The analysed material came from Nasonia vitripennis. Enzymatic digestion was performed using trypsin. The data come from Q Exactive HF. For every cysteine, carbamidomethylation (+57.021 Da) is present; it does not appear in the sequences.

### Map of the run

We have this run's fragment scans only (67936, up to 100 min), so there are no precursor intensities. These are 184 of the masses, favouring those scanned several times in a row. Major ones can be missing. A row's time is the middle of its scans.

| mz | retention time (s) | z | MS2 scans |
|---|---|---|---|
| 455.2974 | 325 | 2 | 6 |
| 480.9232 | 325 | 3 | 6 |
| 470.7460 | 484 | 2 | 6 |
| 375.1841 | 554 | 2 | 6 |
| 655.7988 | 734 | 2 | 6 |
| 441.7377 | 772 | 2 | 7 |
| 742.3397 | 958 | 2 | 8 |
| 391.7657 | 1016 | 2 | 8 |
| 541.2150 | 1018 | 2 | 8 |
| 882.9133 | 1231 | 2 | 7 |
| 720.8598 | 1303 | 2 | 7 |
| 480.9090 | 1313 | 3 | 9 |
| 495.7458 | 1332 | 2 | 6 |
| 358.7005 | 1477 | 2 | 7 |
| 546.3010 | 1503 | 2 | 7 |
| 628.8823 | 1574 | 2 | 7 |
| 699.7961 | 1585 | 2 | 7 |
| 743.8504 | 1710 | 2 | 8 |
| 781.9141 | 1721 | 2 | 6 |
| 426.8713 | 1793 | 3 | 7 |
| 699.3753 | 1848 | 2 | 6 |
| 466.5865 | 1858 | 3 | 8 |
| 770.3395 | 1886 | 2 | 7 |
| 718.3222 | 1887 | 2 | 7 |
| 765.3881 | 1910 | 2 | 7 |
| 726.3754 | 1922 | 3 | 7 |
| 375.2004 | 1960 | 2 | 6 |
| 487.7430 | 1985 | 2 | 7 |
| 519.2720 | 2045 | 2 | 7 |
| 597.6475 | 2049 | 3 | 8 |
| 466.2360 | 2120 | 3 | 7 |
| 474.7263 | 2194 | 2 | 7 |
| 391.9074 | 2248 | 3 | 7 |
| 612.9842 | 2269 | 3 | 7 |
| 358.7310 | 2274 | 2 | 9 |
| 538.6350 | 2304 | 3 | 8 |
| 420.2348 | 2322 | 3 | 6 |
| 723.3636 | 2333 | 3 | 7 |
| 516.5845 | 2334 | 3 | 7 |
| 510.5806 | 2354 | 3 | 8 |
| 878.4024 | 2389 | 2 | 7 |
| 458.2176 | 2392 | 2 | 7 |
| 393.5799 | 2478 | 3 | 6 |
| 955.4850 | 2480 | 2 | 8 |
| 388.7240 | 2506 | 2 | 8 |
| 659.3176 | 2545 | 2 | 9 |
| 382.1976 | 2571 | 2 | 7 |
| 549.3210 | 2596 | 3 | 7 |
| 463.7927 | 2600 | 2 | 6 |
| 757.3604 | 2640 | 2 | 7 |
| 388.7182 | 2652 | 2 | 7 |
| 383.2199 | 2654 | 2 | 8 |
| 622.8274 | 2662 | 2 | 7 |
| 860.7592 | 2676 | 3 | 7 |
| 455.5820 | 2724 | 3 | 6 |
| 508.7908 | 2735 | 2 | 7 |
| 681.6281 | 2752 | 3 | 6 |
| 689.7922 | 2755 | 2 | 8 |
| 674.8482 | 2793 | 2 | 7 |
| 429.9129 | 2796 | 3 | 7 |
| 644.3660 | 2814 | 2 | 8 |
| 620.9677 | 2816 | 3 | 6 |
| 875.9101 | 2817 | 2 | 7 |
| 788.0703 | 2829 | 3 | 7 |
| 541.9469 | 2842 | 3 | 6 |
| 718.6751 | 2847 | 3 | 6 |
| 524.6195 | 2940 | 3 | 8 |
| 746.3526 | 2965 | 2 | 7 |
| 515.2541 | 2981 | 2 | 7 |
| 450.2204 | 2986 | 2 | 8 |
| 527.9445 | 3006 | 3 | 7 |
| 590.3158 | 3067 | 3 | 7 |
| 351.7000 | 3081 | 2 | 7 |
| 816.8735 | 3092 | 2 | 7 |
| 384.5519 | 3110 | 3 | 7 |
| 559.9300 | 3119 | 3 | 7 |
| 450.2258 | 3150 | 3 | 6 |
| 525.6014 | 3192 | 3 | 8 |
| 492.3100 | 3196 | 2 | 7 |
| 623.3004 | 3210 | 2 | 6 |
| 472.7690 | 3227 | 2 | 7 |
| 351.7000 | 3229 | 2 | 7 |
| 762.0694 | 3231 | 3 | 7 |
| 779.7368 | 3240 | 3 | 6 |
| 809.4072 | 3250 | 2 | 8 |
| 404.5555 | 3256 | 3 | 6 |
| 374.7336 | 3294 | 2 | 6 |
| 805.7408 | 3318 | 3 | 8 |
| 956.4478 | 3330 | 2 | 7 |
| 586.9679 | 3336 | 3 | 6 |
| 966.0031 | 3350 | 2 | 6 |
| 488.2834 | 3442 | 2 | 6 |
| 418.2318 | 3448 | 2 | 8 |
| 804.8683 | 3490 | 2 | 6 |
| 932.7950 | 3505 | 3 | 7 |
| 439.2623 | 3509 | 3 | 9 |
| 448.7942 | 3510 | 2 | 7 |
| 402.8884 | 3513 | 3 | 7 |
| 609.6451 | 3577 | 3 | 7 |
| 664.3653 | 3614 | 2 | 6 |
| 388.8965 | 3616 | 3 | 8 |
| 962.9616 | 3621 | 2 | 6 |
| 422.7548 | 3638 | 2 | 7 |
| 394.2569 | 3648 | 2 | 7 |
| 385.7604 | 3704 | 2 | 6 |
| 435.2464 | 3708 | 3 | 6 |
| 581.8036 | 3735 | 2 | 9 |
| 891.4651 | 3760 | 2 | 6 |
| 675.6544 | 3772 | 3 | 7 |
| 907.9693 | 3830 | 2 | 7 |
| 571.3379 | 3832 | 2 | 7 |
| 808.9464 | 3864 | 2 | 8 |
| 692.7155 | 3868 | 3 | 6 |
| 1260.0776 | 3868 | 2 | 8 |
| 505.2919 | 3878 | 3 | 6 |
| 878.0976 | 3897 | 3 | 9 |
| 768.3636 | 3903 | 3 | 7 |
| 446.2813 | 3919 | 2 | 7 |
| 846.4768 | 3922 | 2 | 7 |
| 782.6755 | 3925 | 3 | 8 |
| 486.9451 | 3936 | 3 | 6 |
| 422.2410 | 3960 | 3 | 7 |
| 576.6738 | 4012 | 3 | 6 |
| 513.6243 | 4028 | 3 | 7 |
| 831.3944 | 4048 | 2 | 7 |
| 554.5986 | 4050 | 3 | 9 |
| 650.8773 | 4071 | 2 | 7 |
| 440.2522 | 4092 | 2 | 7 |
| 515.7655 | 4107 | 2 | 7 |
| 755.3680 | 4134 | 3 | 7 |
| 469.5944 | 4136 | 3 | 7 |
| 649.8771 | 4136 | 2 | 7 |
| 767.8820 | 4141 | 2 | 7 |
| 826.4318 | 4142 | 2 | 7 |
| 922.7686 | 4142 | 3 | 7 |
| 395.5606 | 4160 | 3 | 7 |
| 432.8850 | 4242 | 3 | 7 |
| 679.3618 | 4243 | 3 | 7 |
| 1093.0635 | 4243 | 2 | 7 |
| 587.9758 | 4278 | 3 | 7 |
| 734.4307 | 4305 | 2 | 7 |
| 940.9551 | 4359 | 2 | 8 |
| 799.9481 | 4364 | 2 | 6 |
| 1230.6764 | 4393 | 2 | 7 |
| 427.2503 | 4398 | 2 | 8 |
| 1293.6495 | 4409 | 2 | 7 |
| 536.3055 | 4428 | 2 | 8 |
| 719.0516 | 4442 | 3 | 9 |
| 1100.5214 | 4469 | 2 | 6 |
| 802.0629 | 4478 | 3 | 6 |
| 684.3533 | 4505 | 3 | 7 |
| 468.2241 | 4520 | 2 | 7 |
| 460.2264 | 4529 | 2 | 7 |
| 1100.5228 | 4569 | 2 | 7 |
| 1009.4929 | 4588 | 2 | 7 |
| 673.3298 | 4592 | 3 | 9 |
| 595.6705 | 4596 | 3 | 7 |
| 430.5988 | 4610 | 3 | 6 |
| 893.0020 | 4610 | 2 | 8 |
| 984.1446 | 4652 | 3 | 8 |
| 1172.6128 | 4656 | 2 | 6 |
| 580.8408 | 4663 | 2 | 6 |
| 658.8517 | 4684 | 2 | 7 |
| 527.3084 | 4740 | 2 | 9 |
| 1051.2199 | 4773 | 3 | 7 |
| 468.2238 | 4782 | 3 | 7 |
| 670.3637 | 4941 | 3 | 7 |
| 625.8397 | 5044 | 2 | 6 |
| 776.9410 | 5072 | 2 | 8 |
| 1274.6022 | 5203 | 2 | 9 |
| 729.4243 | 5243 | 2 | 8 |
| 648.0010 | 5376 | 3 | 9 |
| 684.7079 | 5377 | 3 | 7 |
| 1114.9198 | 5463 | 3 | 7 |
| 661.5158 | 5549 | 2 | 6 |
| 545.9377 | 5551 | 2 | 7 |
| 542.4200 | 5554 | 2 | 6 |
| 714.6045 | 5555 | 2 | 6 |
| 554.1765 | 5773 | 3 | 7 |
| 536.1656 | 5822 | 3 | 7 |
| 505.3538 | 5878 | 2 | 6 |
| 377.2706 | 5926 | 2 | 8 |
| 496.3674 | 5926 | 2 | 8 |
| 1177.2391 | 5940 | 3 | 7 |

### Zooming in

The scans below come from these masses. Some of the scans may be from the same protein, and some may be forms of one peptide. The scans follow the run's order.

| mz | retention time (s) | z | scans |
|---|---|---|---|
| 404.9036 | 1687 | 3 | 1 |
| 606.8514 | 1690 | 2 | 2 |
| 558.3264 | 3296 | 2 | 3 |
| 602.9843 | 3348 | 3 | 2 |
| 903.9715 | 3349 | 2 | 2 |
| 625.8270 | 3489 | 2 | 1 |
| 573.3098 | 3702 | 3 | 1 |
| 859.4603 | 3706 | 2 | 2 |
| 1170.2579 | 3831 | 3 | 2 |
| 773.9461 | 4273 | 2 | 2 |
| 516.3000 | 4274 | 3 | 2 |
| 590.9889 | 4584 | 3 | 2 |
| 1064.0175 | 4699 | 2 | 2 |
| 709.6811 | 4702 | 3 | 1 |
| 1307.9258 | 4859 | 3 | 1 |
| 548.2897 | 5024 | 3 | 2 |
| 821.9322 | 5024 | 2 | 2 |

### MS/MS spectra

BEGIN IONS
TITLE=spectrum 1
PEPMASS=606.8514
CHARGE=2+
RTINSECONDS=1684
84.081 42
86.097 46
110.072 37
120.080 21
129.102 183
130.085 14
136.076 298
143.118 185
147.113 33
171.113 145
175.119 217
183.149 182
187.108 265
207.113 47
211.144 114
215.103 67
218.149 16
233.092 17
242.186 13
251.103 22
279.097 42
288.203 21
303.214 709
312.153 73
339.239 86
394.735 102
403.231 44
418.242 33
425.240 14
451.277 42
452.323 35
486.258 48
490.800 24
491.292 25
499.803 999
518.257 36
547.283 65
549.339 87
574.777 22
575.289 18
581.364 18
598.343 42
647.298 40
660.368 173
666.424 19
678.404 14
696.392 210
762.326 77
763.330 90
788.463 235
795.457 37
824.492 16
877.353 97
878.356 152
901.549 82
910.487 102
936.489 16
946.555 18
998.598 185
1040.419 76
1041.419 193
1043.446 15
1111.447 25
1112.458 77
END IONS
Peptide matches:
  DVPIKLEDKR (99%)
Ions assigned: 175.12 y1 | 303.21 y2 | 418.24 y3 | 547.28 y4 | 660.37 y5 | 788.46 y6 | 394.74 y6(2+) | 901.55 y7 | 451.28 y7(2+) | 998.60 y8 | 499.80 y8(2+) | 549.34 y9(2+) | 215.10 b2 | 312.15 b3 | 425.24 b4 | 666.42 b6 | 795.46 b7 | 910.49 b8 | 490.80 y8-H2O(2+) | 491.29 y8-NH3(2+) | 187.11 a2 | 598.34 parent-NH3(2+) | 183.15 int(PI-CO) | 211.14 int(PI) | 242.19 int(IK) | 339.24 int(PIK) | 452.32 int(PIKL) | 486.26 int(KLED) | 581.36 int(PIKLE) | 696.39 int(PIKLED) | 84.08 immonium K-NH3 | 86.10 immonium L/I
Probably mixed in: VAYDDEDVER (2+), giving 171.11 b2 | 403.23 y3 | 518.26 y4 | 647.30 y5 | 762.33 y6 | 877.35 y7 | 1040.42 y8 | 1111.45 y9

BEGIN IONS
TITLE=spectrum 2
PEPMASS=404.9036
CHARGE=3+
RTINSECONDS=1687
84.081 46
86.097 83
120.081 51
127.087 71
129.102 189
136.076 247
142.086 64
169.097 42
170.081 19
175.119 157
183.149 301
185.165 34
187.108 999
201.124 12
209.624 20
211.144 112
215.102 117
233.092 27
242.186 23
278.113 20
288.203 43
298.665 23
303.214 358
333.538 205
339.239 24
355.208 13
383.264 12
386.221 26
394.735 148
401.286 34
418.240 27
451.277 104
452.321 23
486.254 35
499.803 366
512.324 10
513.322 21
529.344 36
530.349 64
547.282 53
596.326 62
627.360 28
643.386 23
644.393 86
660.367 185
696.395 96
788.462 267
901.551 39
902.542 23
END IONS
Same neutral mass as scan 1, in a different charge state and at about the same time. Recurring here: scan 1's y3, y4, y5, y6, y6(2+), y7, y7(2+) and y8(2+).
Peptide matches:
  DVPIKLEDKR (99%)
Ions assigned: 175.12 y1 | 303.21 y2 | 418.24 y3 | 209.62 y3(2+) | 547.28 y4 | 660.37 y5 | 788.46 y6 | 394.74 y6(2+) | 901.55 y7 | 451.28 y7(2+) | 499.80 y8(2+) | 333.54 y8(3+) | 215.10 b2 | 386.22 y6-NH3(2+) | 187.11 a2 | 183.15 int(PI-CO) | 211.14 int(PI) | 242.19 int(IK) | 339.24 int(PIK) | 452.32 int(PIKL) | 486.25 int(KLED) | 696.40 int(PIKLED) | 84.08 immonium K-NH3 | 86.10 immonium L/I

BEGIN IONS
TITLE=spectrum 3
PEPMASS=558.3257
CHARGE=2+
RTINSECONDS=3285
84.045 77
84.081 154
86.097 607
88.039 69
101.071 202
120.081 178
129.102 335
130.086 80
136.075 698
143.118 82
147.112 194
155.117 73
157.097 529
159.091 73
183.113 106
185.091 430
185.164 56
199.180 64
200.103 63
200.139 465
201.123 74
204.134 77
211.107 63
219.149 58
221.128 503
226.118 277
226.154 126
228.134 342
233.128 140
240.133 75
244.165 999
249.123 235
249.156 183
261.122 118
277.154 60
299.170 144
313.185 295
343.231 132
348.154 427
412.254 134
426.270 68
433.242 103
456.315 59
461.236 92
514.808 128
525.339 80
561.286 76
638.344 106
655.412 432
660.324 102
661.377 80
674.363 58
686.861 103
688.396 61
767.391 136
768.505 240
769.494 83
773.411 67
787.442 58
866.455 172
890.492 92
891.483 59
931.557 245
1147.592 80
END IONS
Peptide matches:
  SPYIAQIVPK (99%)
Ions assigned: 147.11 y1 | 244.17 y2 | 343.23 y3 | 456.32 y4 | 655.41 y6 | 931.56 y8 | 514.81 y9(2+) | 185.09 b2 | 348.15 b3 | 461.24 b4 | 773.41 b7 | 129.10 y1-H2O | 130.09 y1-NH3 | 226.15 y2-H2O | 157.10 a2 | 433.24 a4 | 200.10 int(AQ) | 233.13 int(PY-CO) | 249.16 int(YI-CO) | 261.12 int(PY) | 277.15 int(YI) | 313.19 int(IAQ) | 412.25 int(AQIV) | 426.27 int(IAQI) | 84.05 immonium Q-NH3 | 84.08 immonium K-NH3 | 86.10 immonium L/I | 101.07 immonium Q | 136.08 immonium Y

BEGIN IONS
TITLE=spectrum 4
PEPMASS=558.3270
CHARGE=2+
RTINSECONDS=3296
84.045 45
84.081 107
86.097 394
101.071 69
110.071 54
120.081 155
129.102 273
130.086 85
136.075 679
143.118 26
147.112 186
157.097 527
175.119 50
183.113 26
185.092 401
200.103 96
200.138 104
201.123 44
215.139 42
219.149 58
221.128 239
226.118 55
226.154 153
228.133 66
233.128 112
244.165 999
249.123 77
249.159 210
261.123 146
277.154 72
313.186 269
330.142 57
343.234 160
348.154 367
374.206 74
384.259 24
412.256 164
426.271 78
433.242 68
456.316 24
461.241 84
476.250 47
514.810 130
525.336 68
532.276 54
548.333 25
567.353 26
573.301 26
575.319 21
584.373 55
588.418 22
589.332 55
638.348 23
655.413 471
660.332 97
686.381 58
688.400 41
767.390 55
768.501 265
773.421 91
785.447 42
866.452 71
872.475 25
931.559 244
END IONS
The same precursor as scan 3 and at about the same time. The peaks in common include that scan's b7, y1, y2, y3, y4, y6, y8 and y9(2+).
Peptide matches:
  SPYIAQIVPK (99%)
Ions assigned: 147.11 y1 | 244.17 y2 | 343.23 y3 | 456.32 y4 | 584.37 y5 | 655.41 y6 | 768.50 y7 | 931.56 y8 | 514.81 y9(2+) | 185.09 b2 | 348.15 b3 | 461.24 b4 | 532.28 b5 | 660.33 b6 | 773.42 b7 | 129.10 y1-H2O | 130.09 y1-NH3 | 226.15 y2-H2O | 567.35 y5-NH3 | 330.14 b3-H2O | 157.10 a2 | 433.24 a4 | 200.10 int(AQ) | 233.13 int(PY-CO) | 249.16 int(YI-CO) | 261.12 int(PY) | 277.15 int(YI) | 313.19 int(IAQ) | 374.21 int(PYI) | 412.26 int(AQIV) | 426.27 int(IAQI) | 476.25 int(YIAQ) | 573.30 int(PYIAQ) | 84.05 immonium Q-NH3 | 84.08 immonium K-NH3 | 86.10 immonium L/I | 101.07 immonium Q | 136.08 immonium Y

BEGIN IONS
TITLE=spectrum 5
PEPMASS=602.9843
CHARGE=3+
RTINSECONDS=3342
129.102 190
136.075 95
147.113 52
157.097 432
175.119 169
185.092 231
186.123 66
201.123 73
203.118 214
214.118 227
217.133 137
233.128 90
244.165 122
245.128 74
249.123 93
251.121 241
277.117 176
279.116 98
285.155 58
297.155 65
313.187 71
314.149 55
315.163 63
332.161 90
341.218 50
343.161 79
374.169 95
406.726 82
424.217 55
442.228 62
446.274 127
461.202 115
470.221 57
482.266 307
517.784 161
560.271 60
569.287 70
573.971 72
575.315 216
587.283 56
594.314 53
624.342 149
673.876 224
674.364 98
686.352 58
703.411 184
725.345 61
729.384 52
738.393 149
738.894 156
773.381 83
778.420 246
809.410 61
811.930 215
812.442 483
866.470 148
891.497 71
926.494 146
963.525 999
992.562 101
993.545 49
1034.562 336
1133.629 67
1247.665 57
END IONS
Peptide matches:
  SPFEVNVAPYKESAIR (99%)
Ions assigned: 175.12 y1 | 446.27 y4 | 575.32 y5 | 703.41 y6 | 866.47 y7 | 963.53 y8 | 482.27 y8(2+) | 1034.56 y9 | 517.78 y9(2+) | 1133.63 y10 | 1247.67 y11 | 624.34 y11(2+) | 673.88 y12(2+) | 738.39 y13(2+) | 811.93 y14(2+) | 573.97 y15(3+) | 185.09 b2 | 332.16 b3 | 461.20 b4 | 560.27 b5 | 773.38 b7 | 729.38 y13-H2O(2+) | 314.15 b3-H2O | 157.10 a2 | 186.12 int(VN-CO) | 214.12 int(VN) | 217.13 int(PF-CO) | 245.13 int(PF) | 249.12 int(FE-CO) | 277.12 int(FE) | 285.16 int(NVA) | 313.19 int(VNV) | 343.16 int(EVN) | 374.17 int(PFE) | 442.23 int(EVNV) | 587.28 int(PFEVN) | 686.35 int(PFEVNV) | 136.08 immonium Y | 738.89 y13(2+) isotope

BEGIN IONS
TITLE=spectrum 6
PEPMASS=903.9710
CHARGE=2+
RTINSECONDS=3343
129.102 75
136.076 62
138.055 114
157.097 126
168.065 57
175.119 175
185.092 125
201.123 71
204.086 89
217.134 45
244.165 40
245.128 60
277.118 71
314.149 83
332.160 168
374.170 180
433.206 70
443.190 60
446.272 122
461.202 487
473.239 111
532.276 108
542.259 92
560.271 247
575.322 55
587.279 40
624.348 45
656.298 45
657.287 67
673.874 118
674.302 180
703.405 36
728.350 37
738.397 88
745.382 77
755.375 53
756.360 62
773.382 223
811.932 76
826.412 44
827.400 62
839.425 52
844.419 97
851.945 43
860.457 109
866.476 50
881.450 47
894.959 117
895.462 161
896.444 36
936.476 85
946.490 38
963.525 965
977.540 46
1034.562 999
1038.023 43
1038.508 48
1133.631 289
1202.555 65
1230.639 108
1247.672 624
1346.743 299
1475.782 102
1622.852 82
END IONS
The same neutral mass as scan 5, at another charge and at about the same time. Shared peaks include scan 5's y7, y8, y9, y10, y11, y12(2+), y13(2+) and y14(2+).
Peptide matches:
  SPFEVNVAPYKESAIR (99%)
Ions assigned: 175.12 y1 | 446.27 y4 | 703.41 y6 | 866.48 y7 | 963.53 y8 | 1034.56 y9 | 1133.63 y10 | 1247.67 y11 | 1346.74 y12 | 673.87 y12(2+) | 1475.78 y13 | 738.40 y13(2+) | 1622.85 y14 | 811.93 y14(2+) | 860.46 y15(2+) | 185.09 b2 | 332.16 b3 | 461.20 b4 | 560.27 b5 | 773.38 b7 | 844.42 b8 | 946.49 y8-NH3 | 1230.64 y11-NH3 | 851.95 y15-NH3(2+) | 314.15 b3-H2O | 443.19 b4-H2O | 542.26 b5-H2O | 656.30 b6-H2O | 657.29 b6-NH3 | 755.38 b7-H2O | 756.36 b7-NH3 | 826.41 b8-H2O | 827.40 b8-NH3 | 157.10 a2 | 433.21 a4 | 532.28 a5 | 745.38 a7 | 894.96 parent-H2O(2+) | 895.46 parent-NH3(2+) | 217.13 int(PF-CO) | 245.13 int(PF) | 277.12 int(FE) | 374.17 int(PFE) | 473.24 int(PFEV) | 587.28 int(PFEVN) | 136.08 immonium Y

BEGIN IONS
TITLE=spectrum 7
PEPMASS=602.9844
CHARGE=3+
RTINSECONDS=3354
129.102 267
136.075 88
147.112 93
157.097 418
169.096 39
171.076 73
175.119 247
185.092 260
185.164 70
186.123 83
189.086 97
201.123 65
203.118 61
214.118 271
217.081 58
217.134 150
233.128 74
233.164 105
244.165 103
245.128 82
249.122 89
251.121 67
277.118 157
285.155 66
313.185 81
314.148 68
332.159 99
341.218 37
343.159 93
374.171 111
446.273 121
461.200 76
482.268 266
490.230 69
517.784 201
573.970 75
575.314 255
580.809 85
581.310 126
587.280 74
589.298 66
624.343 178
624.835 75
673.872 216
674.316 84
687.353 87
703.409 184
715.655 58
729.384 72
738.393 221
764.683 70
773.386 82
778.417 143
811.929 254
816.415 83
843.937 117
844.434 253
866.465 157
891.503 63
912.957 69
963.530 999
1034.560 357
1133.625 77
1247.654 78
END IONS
The same precursor as scan 5 and at about the same time. Shared peaks include that scan's y9(2+), y10, y11, y11(2+), y12(2+), y13(2+), y14(2+) and y15(3+).
Peptide matches:
  SPFEVNVAPYKESAIR (99%)
Ions assigned: 175.12 y1 | 446.27 y4 | 575.31 y5 | 703.41 y6 | 866.47 y7 | 963.53 y8 | 482.27 y8(2+) | 1034.56 y9 | 517.78 y9(2+) | 1133.63 y10 | 1247.65 y11 | 624.34 y11(2+) | 673.87 y12(2+) | 738.39 y13(2+) | 811.93 y14(2+) | 573.97 y15(3+) | 185.09 b2 | 332.16 b3 | 461.20 b4 | 674.32 b6 | 773.39 b7 | 844.43 b8 | 729.38 y13-H2O(2+) | 314.15 b3-H2O | 157.10 a2 | 169.10 int(AP) | 186.12 int(VN-CO) | 189.09 int(ES-CO) | 214.12 int(VN) | 217.08 int(ES) | 217.13 int(PF-CO) | 245.13 int(PF) | 249.12 int(FE-CO) | 277.12 int(FE) | 285.16 int(NVA) | 313.19 int(VNV) | 343.16 int(EVN) | 374.17 int(PFE) | 490.23 int(FEVN) | 587.28 int(PFEVN) | 136.08 immonium Y

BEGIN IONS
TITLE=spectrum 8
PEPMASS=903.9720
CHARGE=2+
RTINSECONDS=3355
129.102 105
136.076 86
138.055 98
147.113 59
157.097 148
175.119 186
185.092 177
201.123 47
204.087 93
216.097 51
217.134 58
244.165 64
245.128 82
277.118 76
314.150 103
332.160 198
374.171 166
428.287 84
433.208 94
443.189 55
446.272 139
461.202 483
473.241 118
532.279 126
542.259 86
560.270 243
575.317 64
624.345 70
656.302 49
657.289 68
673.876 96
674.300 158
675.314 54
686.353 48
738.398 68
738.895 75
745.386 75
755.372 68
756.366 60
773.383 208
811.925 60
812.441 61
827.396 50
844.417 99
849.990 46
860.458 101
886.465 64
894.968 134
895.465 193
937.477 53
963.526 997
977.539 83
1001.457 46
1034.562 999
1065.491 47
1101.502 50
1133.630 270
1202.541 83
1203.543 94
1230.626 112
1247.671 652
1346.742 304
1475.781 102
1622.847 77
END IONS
The same neutral mass as scan 5, at another charge and at about the same time. The peaks in common include that scan's y8, y9, y10, y11, y11(2+), y12(2+), y13(2+) and y14(2+).
Peptide matches:
  SPFEVNVAPYKESAIR (99%)
Ions assigned: 175.12 y1 | 446.27 y4 | 575.32 y5 | 963.53 y8 | 1034.56 y9 | 1133.63 y10 | 1247.67 y11 | 624.35 y11(2+) | 1346.74 y12 | 673.88 y12(2+) | 1475.78 y13 | 738.40 y13(2+) | 1622.85 y14 | 811.93 y14(2+) | 860.46 y15(2+) | 185.09 b2 | 332.16 b3 | 461.20 b4 | 560.27 b5 | 773.38 b7 | 844.42 b8 | 314.15 b3-H2O | 443.19 b4-H2O | 542.26 b5-H2O | 656.30 b6-H2O | 657.29 b6-NH3 | 755.37 b7-H2O | 827.40 b8-NH3 | 157.10 a2 | 433.21 a4 | 532.28 a5 | 745.39 a7 | 894.97 parent-H2O(2+) | 895.47 parent-NH3(2+) | 217.13 int(PF-CO) | 245.13 int(PF) | 277.12 int(FE) | 374.17 int(PFE) | 473.24 int(PFEV) | 686.35 int(PFEVNV) | 136.08 immonium Y | 738.90 y13(2+) isotope

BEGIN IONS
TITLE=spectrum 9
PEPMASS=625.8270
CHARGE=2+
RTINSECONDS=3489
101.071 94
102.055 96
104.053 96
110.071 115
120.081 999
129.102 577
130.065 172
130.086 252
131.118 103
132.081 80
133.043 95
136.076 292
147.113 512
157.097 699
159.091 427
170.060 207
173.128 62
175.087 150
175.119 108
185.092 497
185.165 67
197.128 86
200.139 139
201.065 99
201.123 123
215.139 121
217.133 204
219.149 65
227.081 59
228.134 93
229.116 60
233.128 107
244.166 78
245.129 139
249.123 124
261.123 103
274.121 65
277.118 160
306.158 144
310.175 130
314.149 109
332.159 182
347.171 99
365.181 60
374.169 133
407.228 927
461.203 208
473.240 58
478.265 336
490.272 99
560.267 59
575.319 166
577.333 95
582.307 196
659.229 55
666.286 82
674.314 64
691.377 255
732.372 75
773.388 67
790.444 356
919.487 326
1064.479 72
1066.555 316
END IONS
Compared with scan 6, this peptide measures about 556.29 Da lighter. The peaks in common include scan 6's b2, b3, b4, b5 and b7. Moved by the same mass: that scan's y6 to 147.11 (y1 here), y8 to 407.23 (y3 here), y9 to 478.27 (y4 here), y10 to 577.33 (y5 here), y11 to 691.38 (y6 here).
Peptide matches:
  SPFEVNVAPYK (99%)
Ions assigned: 147.11 y1 | 310.18 y2 | 407.23 y3 | 478.27 y4 | 577.33 y5 | 691.38 y6 | 790.44 y7 | 919.49 y8 | 1066.56 y9 | 582.31 y10(2+) | 185.09 b2 | 332.16 b3 | 461.20 b4 | 560.27 b5 | 674.31 b6 | 773.39 b7 | 129.10 y1-H2O | 130.09 y1-NH3 | 314.15 b3-H2O | 157.10 a2 | 201.12 int(EV-CO) | 217.13 int(PF-CO) | 229.12 int(EV) | 233.13 int(PY-CO) | 245.13 int(PF) | 249.12 int(FE-CO) | 261.12 int(PY) | 277.12 int(FE) | 374.17 int(PFE) | 473.24 int(PFEV) | 102.06 immonium E | 120.08 immonium F | 136.08 immonium Y

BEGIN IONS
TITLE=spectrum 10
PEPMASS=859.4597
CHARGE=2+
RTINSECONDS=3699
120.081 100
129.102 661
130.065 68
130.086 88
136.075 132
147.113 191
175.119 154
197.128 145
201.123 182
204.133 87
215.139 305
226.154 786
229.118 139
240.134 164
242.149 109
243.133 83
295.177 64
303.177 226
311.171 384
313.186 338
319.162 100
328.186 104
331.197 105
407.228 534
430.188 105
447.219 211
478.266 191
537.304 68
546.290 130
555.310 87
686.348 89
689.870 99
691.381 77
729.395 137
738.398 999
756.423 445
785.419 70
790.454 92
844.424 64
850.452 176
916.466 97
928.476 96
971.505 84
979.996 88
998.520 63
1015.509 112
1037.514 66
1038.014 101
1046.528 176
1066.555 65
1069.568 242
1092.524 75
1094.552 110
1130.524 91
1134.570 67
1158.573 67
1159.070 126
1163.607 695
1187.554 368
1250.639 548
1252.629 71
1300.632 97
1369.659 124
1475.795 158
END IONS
Relative to scan 9, the neutral mass is about 467.27 Da heavier. Recurring here: that scan's y1, y3, y4, y6 and y9. Shifted by that mass: that scan's b4 to 928.48 (b8 here).
Peptide matches:
  EIPKSPFEVNVAPYK (99%)
Ions assigned: 147.11 y1 | 407.23 y3 | 478.27 y4 | 691.38 y6 | 1066.56 y9 | 1163.61 y10 | 1250.64 y11 | 689.87 y12(2+) | 1475.80 y13 | 738.40 y13(2+) | 243.13 b2 | 555.31 b5 | 928.48 b8 | 129.10 y1-H2O | 130.09 y1-NH3 | 729.40 y13-H2O(2+) | 537.30 b5-H2O | 215.14 a2 | 850.45 parent-H2O(2+) | 201.12 int(EV-CO) | 226.15 int(PK) | 229.12 int(EV) | 295.18 int(PKS-H2O) | 313.19 int(PKS) | 686.35 int(PKSPFE) | 120.08 immonium F | 136.08 immonium Y

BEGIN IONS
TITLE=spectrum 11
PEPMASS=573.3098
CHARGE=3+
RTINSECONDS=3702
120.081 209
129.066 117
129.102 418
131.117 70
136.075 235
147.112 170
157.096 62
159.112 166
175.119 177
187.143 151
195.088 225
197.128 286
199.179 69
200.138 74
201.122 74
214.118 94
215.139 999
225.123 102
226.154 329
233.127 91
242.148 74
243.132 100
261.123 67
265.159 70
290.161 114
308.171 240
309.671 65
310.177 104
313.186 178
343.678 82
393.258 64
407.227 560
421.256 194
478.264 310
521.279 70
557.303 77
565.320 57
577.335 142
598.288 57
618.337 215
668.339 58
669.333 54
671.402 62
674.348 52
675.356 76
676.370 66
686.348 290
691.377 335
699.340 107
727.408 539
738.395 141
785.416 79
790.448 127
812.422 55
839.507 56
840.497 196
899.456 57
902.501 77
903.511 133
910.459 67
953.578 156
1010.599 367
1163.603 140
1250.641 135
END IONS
Same neutral mass as scan 10, at another charge and at about the same time. The peaks in common include that scan's b2, y1, y3, y4, y6, y10, y11 and y13(2+).
Peptide matches:
  EIPKSPFEVNVAPYK (99%)
Ions assigned: 147.11 y1 | 310.18 y2 | 407.23 y3 | 478.26 y4 | 577.34 y5 | 691.38 y6 | 790.45 y7 | 1163.60 y10 | 1250.64 y11 | 738.40 y13(2+) | 243.13 b2 | 129.10 y1-H2O | 674.35 y6-NH3 | 225.12 b2-H2O | 910.46 b8-H2O | 215.14 a2 | 313.19 int(PKS) | 557.30 int(PKSPF) | 686.35 int(PKSPFE) | 120.08 immonium F | 136.08 immonium Y

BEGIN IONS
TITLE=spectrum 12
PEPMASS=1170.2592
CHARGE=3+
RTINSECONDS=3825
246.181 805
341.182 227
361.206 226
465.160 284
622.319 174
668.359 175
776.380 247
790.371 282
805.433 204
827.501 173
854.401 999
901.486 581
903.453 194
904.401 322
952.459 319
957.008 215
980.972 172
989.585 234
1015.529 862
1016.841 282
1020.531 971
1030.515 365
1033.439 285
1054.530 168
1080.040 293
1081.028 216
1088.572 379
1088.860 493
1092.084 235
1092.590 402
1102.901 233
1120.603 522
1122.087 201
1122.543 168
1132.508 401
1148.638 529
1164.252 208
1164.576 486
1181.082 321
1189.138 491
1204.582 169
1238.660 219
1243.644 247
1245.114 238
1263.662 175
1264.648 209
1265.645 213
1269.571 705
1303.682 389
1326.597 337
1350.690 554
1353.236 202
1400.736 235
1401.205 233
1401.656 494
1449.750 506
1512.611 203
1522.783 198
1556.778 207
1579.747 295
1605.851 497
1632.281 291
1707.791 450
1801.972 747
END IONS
Peptide matches:
  SDFDPDKVEVHGPGVQPVGVVSDKPTNFTVDVK (99%)
Ions assigned: 246.18 y2 | 361.21 y3 | 1020.53 y9 | 1148.64 y10 | 1263.66 y11 | 1350.69 y12 | 1449.75 y13 | 1605.85 y15 | 1801.97 y17 | 901.49 y17(2+) | 1092.08 y21(2+) | 1120.60 y22(2+) | 1189.14 y23(2+) | 1238.66 y24(2+) | 1522.78 y29(2+) | 1102.90 y31(3+) | 465.16 b4 | 904.40 b8 | 1033.44 b9 | 1132.51 b10 | 1269.57 b11 | 1326.60 b12 | 1579.75 b15 | 790.37 b15(2+) | 1707.79 b16 | 854.40 b16(2+) | 952.46 b18(2+) | 980.97 b19(2+) | 1030.52 b20(2+) | 1080.04 b21(2+) | 1181.08 b23(2+) | 1245.11 b24(2+) | 1401.21 b27(2+) | 1632.28 b31(2+) | 957.01 y18-NH3(2+) | 1164.25 parent-H2O(3+) | 1164.58 parent-NH3(3+) | 341.18 int(PDK) | 668.36 int(PDKVEV) | 1092.59 y21(2+) isotope

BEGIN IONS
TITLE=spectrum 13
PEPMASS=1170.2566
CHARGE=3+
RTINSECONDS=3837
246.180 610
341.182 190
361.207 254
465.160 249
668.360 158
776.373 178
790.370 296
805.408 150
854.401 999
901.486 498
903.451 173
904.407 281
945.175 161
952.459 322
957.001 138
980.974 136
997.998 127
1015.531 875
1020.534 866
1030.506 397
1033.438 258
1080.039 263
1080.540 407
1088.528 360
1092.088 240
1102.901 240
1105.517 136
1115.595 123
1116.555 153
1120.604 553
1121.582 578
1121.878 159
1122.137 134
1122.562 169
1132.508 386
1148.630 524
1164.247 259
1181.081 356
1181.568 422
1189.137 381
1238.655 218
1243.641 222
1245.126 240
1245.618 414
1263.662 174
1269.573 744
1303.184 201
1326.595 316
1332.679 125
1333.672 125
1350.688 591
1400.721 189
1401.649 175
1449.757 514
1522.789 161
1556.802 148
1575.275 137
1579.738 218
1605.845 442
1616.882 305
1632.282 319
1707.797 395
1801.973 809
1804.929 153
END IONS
Same precursor as scan 12 and at about the same time. The peaks in common include that scan's y17, y17(2+), y21(2+), y22(2+), y23(2+), y24(2+), y29(2+) and y31(3+).
Peptide matches:
  SDFDPDKVEVHGPGVQPVGVVSDKPTNFTVDVK (99%)
Ions assigned: 246.18 y2 | 361.21 y3 | 1020.53 y9 | 1148.63 y10 | 1263.66 y11 | 1350.69 y12 | 1449.76 y13 | 1605.85 y15 | 1801.97 y17 | 901.49 y17(2+) | 1092.09 y21(2+) | 1120.60 y22(2+) | 1189.14 y23(2+) | 1238.66 y24(2+) | 1303.18 y25(2+) | 1522.79 y29(2+) | 1102.90 y31(3+) | 465.16 b4 | 904.41 b8 | 1033.44 b9 | 1132.51 b10 | 1269.57 b11 | 1326.60 b12 | 1579.74 b15 | 790.37 b15(2+) | 1707.80 b16 | 854.40 b16(2+) | 952.46 b18(2+) | 980.97 b19(2+) | 1030.51 b20(2+) | 1080.04 b21(2+) | 1181.08 b23(2+) | 1245.13 b24(2+) | 1632.28 b31(2+) | 805.41 y7-NH3 | 1332.68 y12-H2O | 1333.67 y12-NH3 | 957.00 y18-NH3(2+) | 1164.25 parent-H2O(3+) | 341.18 int(PDK) | 668.36 int(PDKVEV) | 1080.54 b21(2+) isotope | 1245.62 b24(2+) isotope

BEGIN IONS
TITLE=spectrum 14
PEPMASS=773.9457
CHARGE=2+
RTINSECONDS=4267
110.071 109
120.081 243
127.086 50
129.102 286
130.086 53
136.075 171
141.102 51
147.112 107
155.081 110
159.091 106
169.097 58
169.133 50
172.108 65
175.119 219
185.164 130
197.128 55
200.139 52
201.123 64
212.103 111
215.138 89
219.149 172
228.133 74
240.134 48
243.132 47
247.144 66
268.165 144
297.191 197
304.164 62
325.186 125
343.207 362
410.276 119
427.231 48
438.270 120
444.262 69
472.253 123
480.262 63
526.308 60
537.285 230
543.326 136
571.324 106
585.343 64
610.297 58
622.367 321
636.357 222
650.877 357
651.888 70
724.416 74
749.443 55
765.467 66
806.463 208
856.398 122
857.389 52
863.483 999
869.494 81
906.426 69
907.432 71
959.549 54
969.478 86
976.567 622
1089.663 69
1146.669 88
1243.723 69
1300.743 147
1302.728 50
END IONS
Peptide matches:
  VFGPGLLGGIVGHPAR (99%)
Ions assigned: 175.12 y1 | 343.21 y3 | 480.26 y4 | 537.29 y5 | 636.36 y6 | 749.44 y7 | 806.46 y8 | 863.48 y9 | 976.57 y10 | 1089.66 y11 | 1146.67 y12 | 1243.72 y13 | 622.37 y13(2+) | 1300.74 y14 | 650.88 y14(2+) | 724.42 y15(2+) | 247.14 b2 | 304.16 b3 | 571.32 b6 | 959.55 y10-NH3 | 219.15 a2 | 543.33 a6 | 127.09 int(GP-CO) | 141.10 int(PA-CO) | 155.08 int(GP) | 169.10 int(PA) | 212.10 int(GPG) | 228.13 int(LGG) | 268.17 int(PGL) | 325.19 int(GPGL) | 438.27 int(PGLLG) | 110.07 immonium H | 120.08 immonium F

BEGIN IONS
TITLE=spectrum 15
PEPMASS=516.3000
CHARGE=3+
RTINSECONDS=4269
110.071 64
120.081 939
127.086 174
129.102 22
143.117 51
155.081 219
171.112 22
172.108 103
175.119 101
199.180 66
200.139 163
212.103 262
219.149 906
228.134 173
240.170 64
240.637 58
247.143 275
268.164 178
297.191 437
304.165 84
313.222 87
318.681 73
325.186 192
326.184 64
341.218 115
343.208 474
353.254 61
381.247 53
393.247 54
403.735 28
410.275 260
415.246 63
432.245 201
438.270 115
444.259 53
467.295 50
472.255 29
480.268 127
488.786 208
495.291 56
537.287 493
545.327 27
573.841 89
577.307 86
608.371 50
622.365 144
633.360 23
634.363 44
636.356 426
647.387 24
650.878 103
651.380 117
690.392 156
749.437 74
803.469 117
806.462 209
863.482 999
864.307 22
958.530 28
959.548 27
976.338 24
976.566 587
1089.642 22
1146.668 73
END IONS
Same neutral mass as scan 14, at another charge and at about the same time. The peaks in common include scan 14's y7, y8, y9, y10, y11, y12, y13(2+) and y14(2+).
Peptide matches:
  VFGPGLLGGIVGHPAR (99%)
Ions assigned: 175.12 y1 | 343.21 y3 | 172.11 y3(2+) | 480.27 y4 | 240.64 y4(2+) | 537.29 y5 | 636.36 y6 | 318.68 y6(2+) | 749.44 y7 | 806.46 y8 | 403.74 y8(2+) | 863.48 y9 | 432.25 y9(2+) | 976.57 y10 | 488.79 y10(2+) | 1089.64 y11 | 545.33 y11(2+) | 1146.67 y12 | 573.84 y12(2+) | 622.37 y13(2+) | 415.25 y13(3+) | 650.88 y14(2+) | 247.14 b2 | 304.17 b3 | 326.18 y3-NH3 | 959.55 y10-NH3 | 219.15 a2 | 127.09 int(GP-CO) | 143.12 int(GL-CO) | 155.08 int(GP) | 171.11 int(GL) | 212.10 int(GPG) | 228.13 int(LGG) | 268.16 int(PGL) | 325.19 int(GPGL) | 341.22 int(GLLG) | 381.25 int(PGLL) | 438.27 int(PGLLG) | 495.29 int(PGLLGG) | 110.07 immonium H | 120.08 immonium F | 651.38 y14(2+) isotope

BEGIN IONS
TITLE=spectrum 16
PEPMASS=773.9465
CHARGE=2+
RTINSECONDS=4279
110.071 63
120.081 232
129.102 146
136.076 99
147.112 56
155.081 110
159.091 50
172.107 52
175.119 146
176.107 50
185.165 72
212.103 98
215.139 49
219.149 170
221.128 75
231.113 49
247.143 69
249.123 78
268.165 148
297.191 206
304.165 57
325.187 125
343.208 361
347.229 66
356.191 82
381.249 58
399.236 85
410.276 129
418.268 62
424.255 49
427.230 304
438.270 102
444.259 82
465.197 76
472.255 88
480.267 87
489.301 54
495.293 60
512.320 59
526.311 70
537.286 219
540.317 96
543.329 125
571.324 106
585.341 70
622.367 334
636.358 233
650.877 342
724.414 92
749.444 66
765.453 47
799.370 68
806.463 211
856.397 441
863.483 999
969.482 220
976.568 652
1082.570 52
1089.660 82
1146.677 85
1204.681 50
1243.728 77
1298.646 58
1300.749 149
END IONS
The same neutral mass as scan 15, at another charge and at about the same time. Shared peaks include scan 15's y7, y8, y9, y10, y11, y12, y13(2+) and y14(2+).
Peptide matches:
  VFGPGLLGGIVGHPAR (99%)
Ions assigned: 175.12 y1 | 343.21 y3 | 480.27 y4 | 537.29 y5 | 636.36 y6 | 749.44 y7 | 806.46 y8 | 863.48 y9 | 976.57 y10 | 1089.66 y11 | 1146.68 y12 | 1243.73 y13 | 622.37 y13(2+) | 1300.75 y14 | 650.88 y14(2+) | 724.41 y15(2+) | 247.14 b2 | 304.17 b3 | 571.32 b6 | 1204.68 b13 | 219.15 a2 | 543.33 a6 | 155.08 int(GP) | 212.10 int(GPG) | 268.17 int(PGL) | 325.19 int(GPGL) | 381.25 int(PGLL) | 438.27 int(PGLLG) | 495.29 int(PGLLGG) | 110.07 immonium H | 120.08 immonium F

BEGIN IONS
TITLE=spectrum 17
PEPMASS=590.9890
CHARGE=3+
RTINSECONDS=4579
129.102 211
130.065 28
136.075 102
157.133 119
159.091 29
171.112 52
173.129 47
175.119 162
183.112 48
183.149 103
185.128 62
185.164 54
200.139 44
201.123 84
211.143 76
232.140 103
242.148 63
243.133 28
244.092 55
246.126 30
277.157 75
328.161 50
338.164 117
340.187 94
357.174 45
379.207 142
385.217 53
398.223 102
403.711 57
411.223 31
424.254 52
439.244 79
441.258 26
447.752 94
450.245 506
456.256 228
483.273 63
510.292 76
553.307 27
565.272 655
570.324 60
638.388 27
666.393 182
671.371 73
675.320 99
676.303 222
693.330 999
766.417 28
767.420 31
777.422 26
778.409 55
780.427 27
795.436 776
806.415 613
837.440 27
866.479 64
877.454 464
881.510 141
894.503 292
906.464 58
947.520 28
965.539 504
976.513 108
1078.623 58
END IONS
Peptide matches:
  KAGQAPLEVAIQDAFGR (99%)
Ions assigned: 175.12 y1 | 232.14 y2 | 379.21 y3 | 450.25 y4 | 565.27 y5 | 693.33 y6 | 806.42 y7 | 403.71 y7(2+) | 877.45 y8 | 976.51 y9 | 200.14 b2 | 385.22 b4 | 456.26 b5 | 553.31 b6 | 277.16 b6(2+) | 666.39 b7 | 795.44 b8 | 398.22 b8(2+) | 894.50 b9 | 447.75 b9(2+) | 965.54 b10 | 483.27 b10(2+) | 1078.62 b11 | 675.32 y6-H2O | 676.30 y6-NH3 | 338.16 y6-H2O(2+) | 183.11 b2-NH3 | 777.42 b8-H2O | 778.41 b8-NH3 | 439.24 b9-NH3(2+) | 157.13 int(AI-CO) | 171.11 int(VA) | 183.15 int(PL-CO) | 185.13 int(AI) | 211.14 int(PL) | 242.15 int(IQ) | 243.13 int(LE) | 244.09 int(QD) | 328.16 int(AGQA) | 340.19 int(PLE) | 357.17 int(IQD) | 411.22 int(APLE) | 510.29 int(PLEVA)

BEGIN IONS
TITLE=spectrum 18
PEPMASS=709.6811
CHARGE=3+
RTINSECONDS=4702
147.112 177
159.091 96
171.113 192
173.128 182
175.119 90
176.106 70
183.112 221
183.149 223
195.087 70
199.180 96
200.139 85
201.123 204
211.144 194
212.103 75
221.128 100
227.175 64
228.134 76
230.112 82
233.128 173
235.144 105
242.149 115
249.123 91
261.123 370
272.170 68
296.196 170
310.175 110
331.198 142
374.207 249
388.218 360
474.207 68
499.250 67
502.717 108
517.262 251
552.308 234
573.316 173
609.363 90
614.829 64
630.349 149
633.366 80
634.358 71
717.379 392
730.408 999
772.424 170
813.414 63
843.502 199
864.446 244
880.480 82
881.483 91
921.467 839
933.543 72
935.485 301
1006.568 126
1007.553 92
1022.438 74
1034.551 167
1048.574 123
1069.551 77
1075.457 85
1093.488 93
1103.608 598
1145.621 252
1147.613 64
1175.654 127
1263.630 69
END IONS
Peptide matches:
  FTVDTNGETGALGFSIEGPSK (99%)
Ions assigned: 147.11 y1 | 331.20 y3 | 388.22 y4 | 517.26 y5 | 630.35 y6 | 717.38 y7 | 864.45 y8 | 921.47 y9 | 1034.55 y10 | 249.12 b2 | 1022.44 b10 | 1093.49 b11 | 499.25 y5-H2O | 221.13 a2 | 212.10 int(TGA-H2O) | 230.11 int(TGA) | 242.15 int(GAL)

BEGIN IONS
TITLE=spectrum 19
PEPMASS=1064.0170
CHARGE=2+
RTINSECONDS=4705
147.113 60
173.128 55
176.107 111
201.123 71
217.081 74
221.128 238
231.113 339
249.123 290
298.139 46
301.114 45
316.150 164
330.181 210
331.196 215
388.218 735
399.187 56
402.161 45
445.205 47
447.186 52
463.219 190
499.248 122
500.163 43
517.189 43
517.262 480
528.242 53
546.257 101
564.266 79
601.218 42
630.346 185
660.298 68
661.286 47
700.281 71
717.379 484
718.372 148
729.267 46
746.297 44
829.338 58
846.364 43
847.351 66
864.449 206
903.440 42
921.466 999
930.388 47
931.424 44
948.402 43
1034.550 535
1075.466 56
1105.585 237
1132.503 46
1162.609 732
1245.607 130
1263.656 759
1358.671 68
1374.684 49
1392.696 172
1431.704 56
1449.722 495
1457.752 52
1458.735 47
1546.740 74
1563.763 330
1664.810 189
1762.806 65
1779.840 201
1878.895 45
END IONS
Same neutral mass as scan 18, in a different charge state and at about the same time. Recurring here: scan 18's y3, y4, y5, y6, y7, y8, y9 and y10.
Peptide matches:
  FTVDTNGETGALGFSIEGPSK (99%)
Ions assigned: 147.11 y1 | 331.20 y3 | 388.22 y4 | 517.26 y5 | 630.35 y6 | 717.38 y7 | 864.45 y8 | 921.47 y9 | 1034.55 y10 | 1105.59 y11 | 1162.61 y12 | 1263.66 y13 | 1392.70 y14 | 1449.72 y15 | 1563.76 y16 | 1664.81 y17 | 1779.84 y18 | 1878.90 y19 | 249.12 b2 | 463.22 b4 | 564.27 b5 | 499.25 y5-H2O | 1374.68 y14-H2O | 1431.70 y15-H2O | 1546.74 y16-NH3 | 1762.81 y18-NH3 | 231.11 b2-H2O | 330.18 b3-H2O | 445.21 b4-H2O | 546.26 b5-H2O | 660.30 b6-H2O | 661.29 b6-NH3 | 846.36 b8-H2O | 847.35 b8-NH3 | 948.40 b9-NH3 | 1075.47 b11-H2O | 221.13 a2 | 173.13 int(TV-CO) | 201.12 int(TV) | 217.08 int(DT) | 298.14 int(TVD-H2O) | 301.11 int(NGE) | 316.15 int(TVD) | 402.16 int(TNGE)

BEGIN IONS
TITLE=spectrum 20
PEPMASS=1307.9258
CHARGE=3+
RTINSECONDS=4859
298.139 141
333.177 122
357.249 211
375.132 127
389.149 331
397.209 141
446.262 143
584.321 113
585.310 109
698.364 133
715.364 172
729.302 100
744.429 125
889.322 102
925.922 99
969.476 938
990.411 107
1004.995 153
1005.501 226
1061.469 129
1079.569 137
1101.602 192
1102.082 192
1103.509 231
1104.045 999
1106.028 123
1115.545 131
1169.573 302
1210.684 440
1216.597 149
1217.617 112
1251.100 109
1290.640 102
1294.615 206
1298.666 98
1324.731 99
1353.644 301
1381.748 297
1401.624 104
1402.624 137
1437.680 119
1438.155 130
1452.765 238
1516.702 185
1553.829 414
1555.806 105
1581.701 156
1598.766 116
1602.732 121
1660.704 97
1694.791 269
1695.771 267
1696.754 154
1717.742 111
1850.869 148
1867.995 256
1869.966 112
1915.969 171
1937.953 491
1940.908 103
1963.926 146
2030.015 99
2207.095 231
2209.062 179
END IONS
Peptide matches:
  IDCVDNGDGTADVSYMPTAPGPYAVHILCDNEDIPK as its M+2 isotope (80%)
  IDCVDN[Deamidated]GDGTADVSYMPTAPGPYAVHILCDNEDIPK as its M+1 isotope (10%)
Either deamidation, or the instrument picked a heavier isotope.
Ions assigned, taking the likeliest candidate: 357.25 y3 | 715.36 y6 | 990.41 y8 | 1103.51 y9 | 1216.60 y10 | 1353.64 y11 | 1937.95 y17 | 969.48 y17(2+) | 1005.00 y18(2+) | 2207.10 y20 | 1104.05 y20(2+) | 1169.57 y21(2+) | 1251.10 y22(2+) | 1294.62 y23(2+) | 389.15 b3 | 889.32 b8 | 375.13 int(DCV) | 1005.50 y18(2+) isotope

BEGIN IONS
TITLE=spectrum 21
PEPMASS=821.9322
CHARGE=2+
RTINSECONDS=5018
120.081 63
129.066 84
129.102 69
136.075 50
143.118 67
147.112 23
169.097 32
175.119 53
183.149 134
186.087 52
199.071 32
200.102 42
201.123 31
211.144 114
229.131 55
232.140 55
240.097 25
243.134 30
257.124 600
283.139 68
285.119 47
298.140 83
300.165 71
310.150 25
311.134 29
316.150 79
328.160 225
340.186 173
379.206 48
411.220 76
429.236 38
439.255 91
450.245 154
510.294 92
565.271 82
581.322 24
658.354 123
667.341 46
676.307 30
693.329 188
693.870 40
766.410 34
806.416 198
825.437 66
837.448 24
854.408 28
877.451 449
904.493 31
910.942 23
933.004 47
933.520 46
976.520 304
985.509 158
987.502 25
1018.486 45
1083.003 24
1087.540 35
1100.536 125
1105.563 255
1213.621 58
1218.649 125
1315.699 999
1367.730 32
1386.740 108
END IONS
Compared with scan 17, this peptide measures about 128.10 Da lighter. The peaks in common include scan 17's y2, y3, y4, y5, y6, y7, y8 and y9. Moved by the same mass: scan 17's b4 to 257.12 (b3 here), b5 to 328.16 (b4 here), b8 to 667.34 (b7 here), b9 to 766.41 (b8 here), b10 to 837.45 (b9 here).
Peptide matches:
  AGQAPLEVAIQDAFGR (99%)
Ions assigned: 175.12 y1 | 232.14 y2 | 379.21 y3 | 450.25 y4 | 565.27 y5 | 693.33 y6 | 806.42 y7 | 877.45 y8 | 976.52 y9 | 1105.56 y10 | 1218.65 y11 | 1315.70 y12 | 658.35 y12(2+) | 1386.74 y13 | 693.87 y13(2+) | 129.07 b2 | 257.12 b3 | 328.16 b4 | 667.34 b7 | 766.41 b8 | 837.45 b9 | 676.31 y6-NH3 | 1087.54 y10-H2O | 240.10 b3-NH3 | 310.15 b4-H2O | 311.13 b4-NH3 | 229.13 a3 | 300.17 a4 | 169.10 int(AP) | 183.15 int(PL-CO) | 186.09 int(GQ) | 200.10 int(QA) | 211.14 int(PL) | 243.13 int(LE) | 340.19 int(PLE) | 411.22 int(APLE) | 439.26 int(PLEV) | 510.29 int(PLEVA) | 120.08 immonium F

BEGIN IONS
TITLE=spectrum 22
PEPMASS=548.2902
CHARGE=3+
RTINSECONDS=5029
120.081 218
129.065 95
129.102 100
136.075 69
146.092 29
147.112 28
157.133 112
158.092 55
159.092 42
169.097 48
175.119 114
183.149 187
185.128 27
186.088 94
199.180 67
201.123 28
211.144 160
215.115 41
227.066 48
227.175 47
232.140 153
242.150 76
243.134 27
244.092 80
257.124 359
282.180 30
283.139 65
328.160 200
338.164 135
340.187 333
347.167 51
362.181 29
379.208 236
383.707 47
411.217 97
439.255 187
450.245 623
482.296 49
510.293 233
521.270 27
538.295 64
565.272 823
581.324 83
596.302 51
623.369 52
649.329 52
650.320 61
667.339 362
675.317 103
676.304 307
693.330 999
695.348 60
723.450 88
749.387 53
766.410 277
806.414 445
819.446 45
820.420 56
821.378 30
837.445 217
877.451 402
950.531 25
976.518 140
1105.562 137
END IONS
Same neutral mass as scan 21, at another charge and at about the same time. Shared peaks include that scan's y3, y4, y5, y6, y7, y8, y9 and y10.
Peptide matches:
  AGQAPLEVAIQDAFGR (99%)
Ions assigned: 175.12 y1 | 232.14 y2 | 379.21 y3 | 450.25 y4 | 565.27 y5 | 283.14 y5(2+) | 693.33 y6 | 347.17 y6(2+) | 806.41 y7 | 877.45 y8 | 976.52 y9 | 1105.56 y10 | 129.07 b2 | 257.12 b3 | 328.16 b4 | 538.30 b6 | 667.34 b7 | 766.41 b8 | 837.45 b9 | 950.53 b10 | 158.09 y1-NH3 | 215.12 y2-NH3 | 362.18 y3-NH3 | 675.32 y6-H2O | 676.30 y6-NH3 | 338.16 y6-H2O(2+) | 521.27 b6-NH3 | 649.33 b7-H2O | 749.39 b8-NH3 | 820.42 b9-NH3 | 157.13 int(AI-CO) | 169.10 int(AP) | 183.15 int(PL-CO) | 185.13 int(AI) | 186.09 int(GQ) | 211.14 int(PL) | 242.15 int(IQ) | 243.13 int(LE) | 244.09 int(QD) | 282.18 int(APL) | 340.19 int(PLE) | 439.26 int(PLEV) | 510.29 int(PLEVA) | 120.08 immonium F

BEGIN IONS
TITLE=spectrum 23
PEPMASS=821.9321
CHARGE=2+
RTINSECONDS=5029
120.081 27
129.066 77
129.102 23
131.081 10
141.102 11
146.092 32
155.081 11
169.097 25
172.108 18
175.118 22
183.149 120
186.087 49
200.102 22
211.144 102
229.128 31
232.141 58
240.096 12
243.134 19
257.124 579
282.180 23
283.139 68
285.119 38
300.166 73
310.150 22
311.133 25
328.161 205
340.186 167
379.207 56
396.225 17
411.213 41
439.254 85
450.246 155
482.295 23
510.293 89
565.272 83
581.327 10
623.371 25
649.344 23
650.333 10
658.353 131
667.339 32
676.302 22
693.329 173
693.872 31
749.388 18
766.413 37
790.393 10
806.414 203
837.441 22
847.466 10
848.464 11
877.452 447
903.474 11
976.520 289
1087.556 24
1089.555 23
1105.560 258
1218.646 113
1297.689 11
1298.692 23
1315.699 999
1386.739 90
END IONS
Same precursor as scan 21 and at about the same time. Shared peaks include scan 21's y8, y9, y10, y11, y12, y12(2+), y13 and y13(2+).
Peptide matches:
  AGQAPLEVAIQDAFGR (99%)
Ions assigned: 175.12 y1 | 232.14 y2 | 379.21 y3 | 450.25 y4 | 565.27 y5 | 693.33 y6 | 806.41 y7 | 877.45 y8 | 976.52 y9 | 1105.56 y10 | 1218.65 y11 | 1315.70 y12 | 658.35 y12(2+) | 1386.74 y13 | 693.87 y13(2+) | 129.07 b2 | 257.12 b3 | 328.16 b4 | 667.34 b7 | 766.41 b8 | 837.44 b9 | 676.30 y6-NH3 | 1087.56 y10-H2O | 1297.69 y12-H2O | 649.34 y12-H2O(2+) | 240.10 b3-NH3 | 310.15 b4-H2O | 311.13 b4-NH3 | 749.39 b8-NH3 | 229.13 a3 | 300.17 a4 | 141.10 int(AP-CO) | 169.10 int(AP) | 172.11 int(QA-CO) | 183.15 int(PL-CO) | 186.09 int(GQ) | 200.10 int(QA) | 211.14 int(PL) | 243.13 int(LE) | 282.18 int(APL) | 340.19 int(PLE) | 439.25 int(PLEV) | 510.29 int(PLEVA) | 623.37 int(PLEVAI) | 120.08 immonium F

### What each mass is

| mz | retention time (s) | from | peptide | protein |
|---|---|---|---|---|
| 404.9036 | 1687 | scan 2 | DVPIKLEDKR | Calponin-homology (CH) domain-containing protein (A0A7M7LQ93) |
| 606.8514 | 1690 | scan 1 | DVPIKLEDKR | Calponin-homology (CH) domain-containing protein (A0A7M7LQ93) |
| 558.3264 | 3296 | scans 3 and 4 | SPYIAQIVPK | Calponin-homology (CH) domain-containing protein (A0A7M7LQ93) |
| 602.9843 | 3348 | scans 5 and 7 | SPFEVNVAPYKESAIR | Calponin-homology (CH) domain-containing protein (A0A7M7LQ93) |
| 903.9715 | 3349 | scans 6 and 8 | SPFEVNVAPYKESAIR | Calponin-homology (CH) domain-containing protein (A0A7M7LQ93) |
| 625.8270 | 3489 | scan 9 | SPFEVNVAPYK | Calponin-homology (CH) domain-containing protein (A0A7M7LQ93) |
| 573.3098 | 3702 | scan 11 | EIPKSPFEVNVAPYK | Calponin-homology (CH) domain-containing protein (A0A7M7LQ93) |
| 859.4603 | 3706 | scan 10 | EIPKSPFEVNVAPYK | Calponin-homology (CH) domain-containing protein (A0A7M7LQ93) |
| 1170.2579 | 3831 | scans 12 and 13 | SDFDPDKVEVHGPGVQPVGVVSDKPTNFTVDVK | Calponin-homology (CH) domain-containing protein (A0A7M7LQ93) |
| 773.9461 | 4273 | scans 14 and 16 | VFGPGLLGGIVGHPAR | Calponin-homology (CH) domain-containing protein (A0A7M7LQ93) |
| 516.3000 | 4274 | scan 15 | VFGPGLLGGIVGHPAR | Calponin-homology (CH) domain-containing protein (A0A7M7LQ93) |
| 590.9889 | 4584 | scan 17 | KAGQAPLEVAIQDAFGR | Calponin-homology (CH) domain-containing protein (A0A7M7LQ93) |
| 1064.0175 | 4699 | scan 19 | FTVDTNGETGALGFSIEGPSK | Calponin-homology (CH) domain-containing protein (A0A7M7LQ93) |
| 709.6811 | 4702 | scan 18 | FTVDTNGETGALGFSIEGPSK | Calponin-homology (CH) domain-containing protein (A0A7M7LQ93) |
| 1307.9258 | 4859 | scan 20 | IDCVDNGDGTADVSYMPTAPGPYAVHILCDNEDIPK as its M+2 isotope (uncertain) | Calponin-homology (CH) domain-containing protein (A0A7M7LQ93) |
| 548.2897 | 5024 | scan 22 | AGQAPLEVAIQDAFGR | Calponin-homology (CH) domain-containing protein (A0A7M7LQ93) |
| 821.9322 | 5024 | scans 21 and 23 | AGQAPLEVAIQDAFGR | Calponin-homology (CH) domain-containing protein (A0A7M7LQ93) |

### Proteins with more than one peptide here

- Scans 1, 2, 3, 4, 5, 6, 7, 8, 9, 10, 11, 12, 13, 14, 15, 16, 17, 18, 19, 20, 21, 22 and 23: 11 peptides of Calponin-homology (CH) domain-containing protein (A0A7M7LQ93). These scans cover residues 557-613 and 616-721 of its 2242 residues.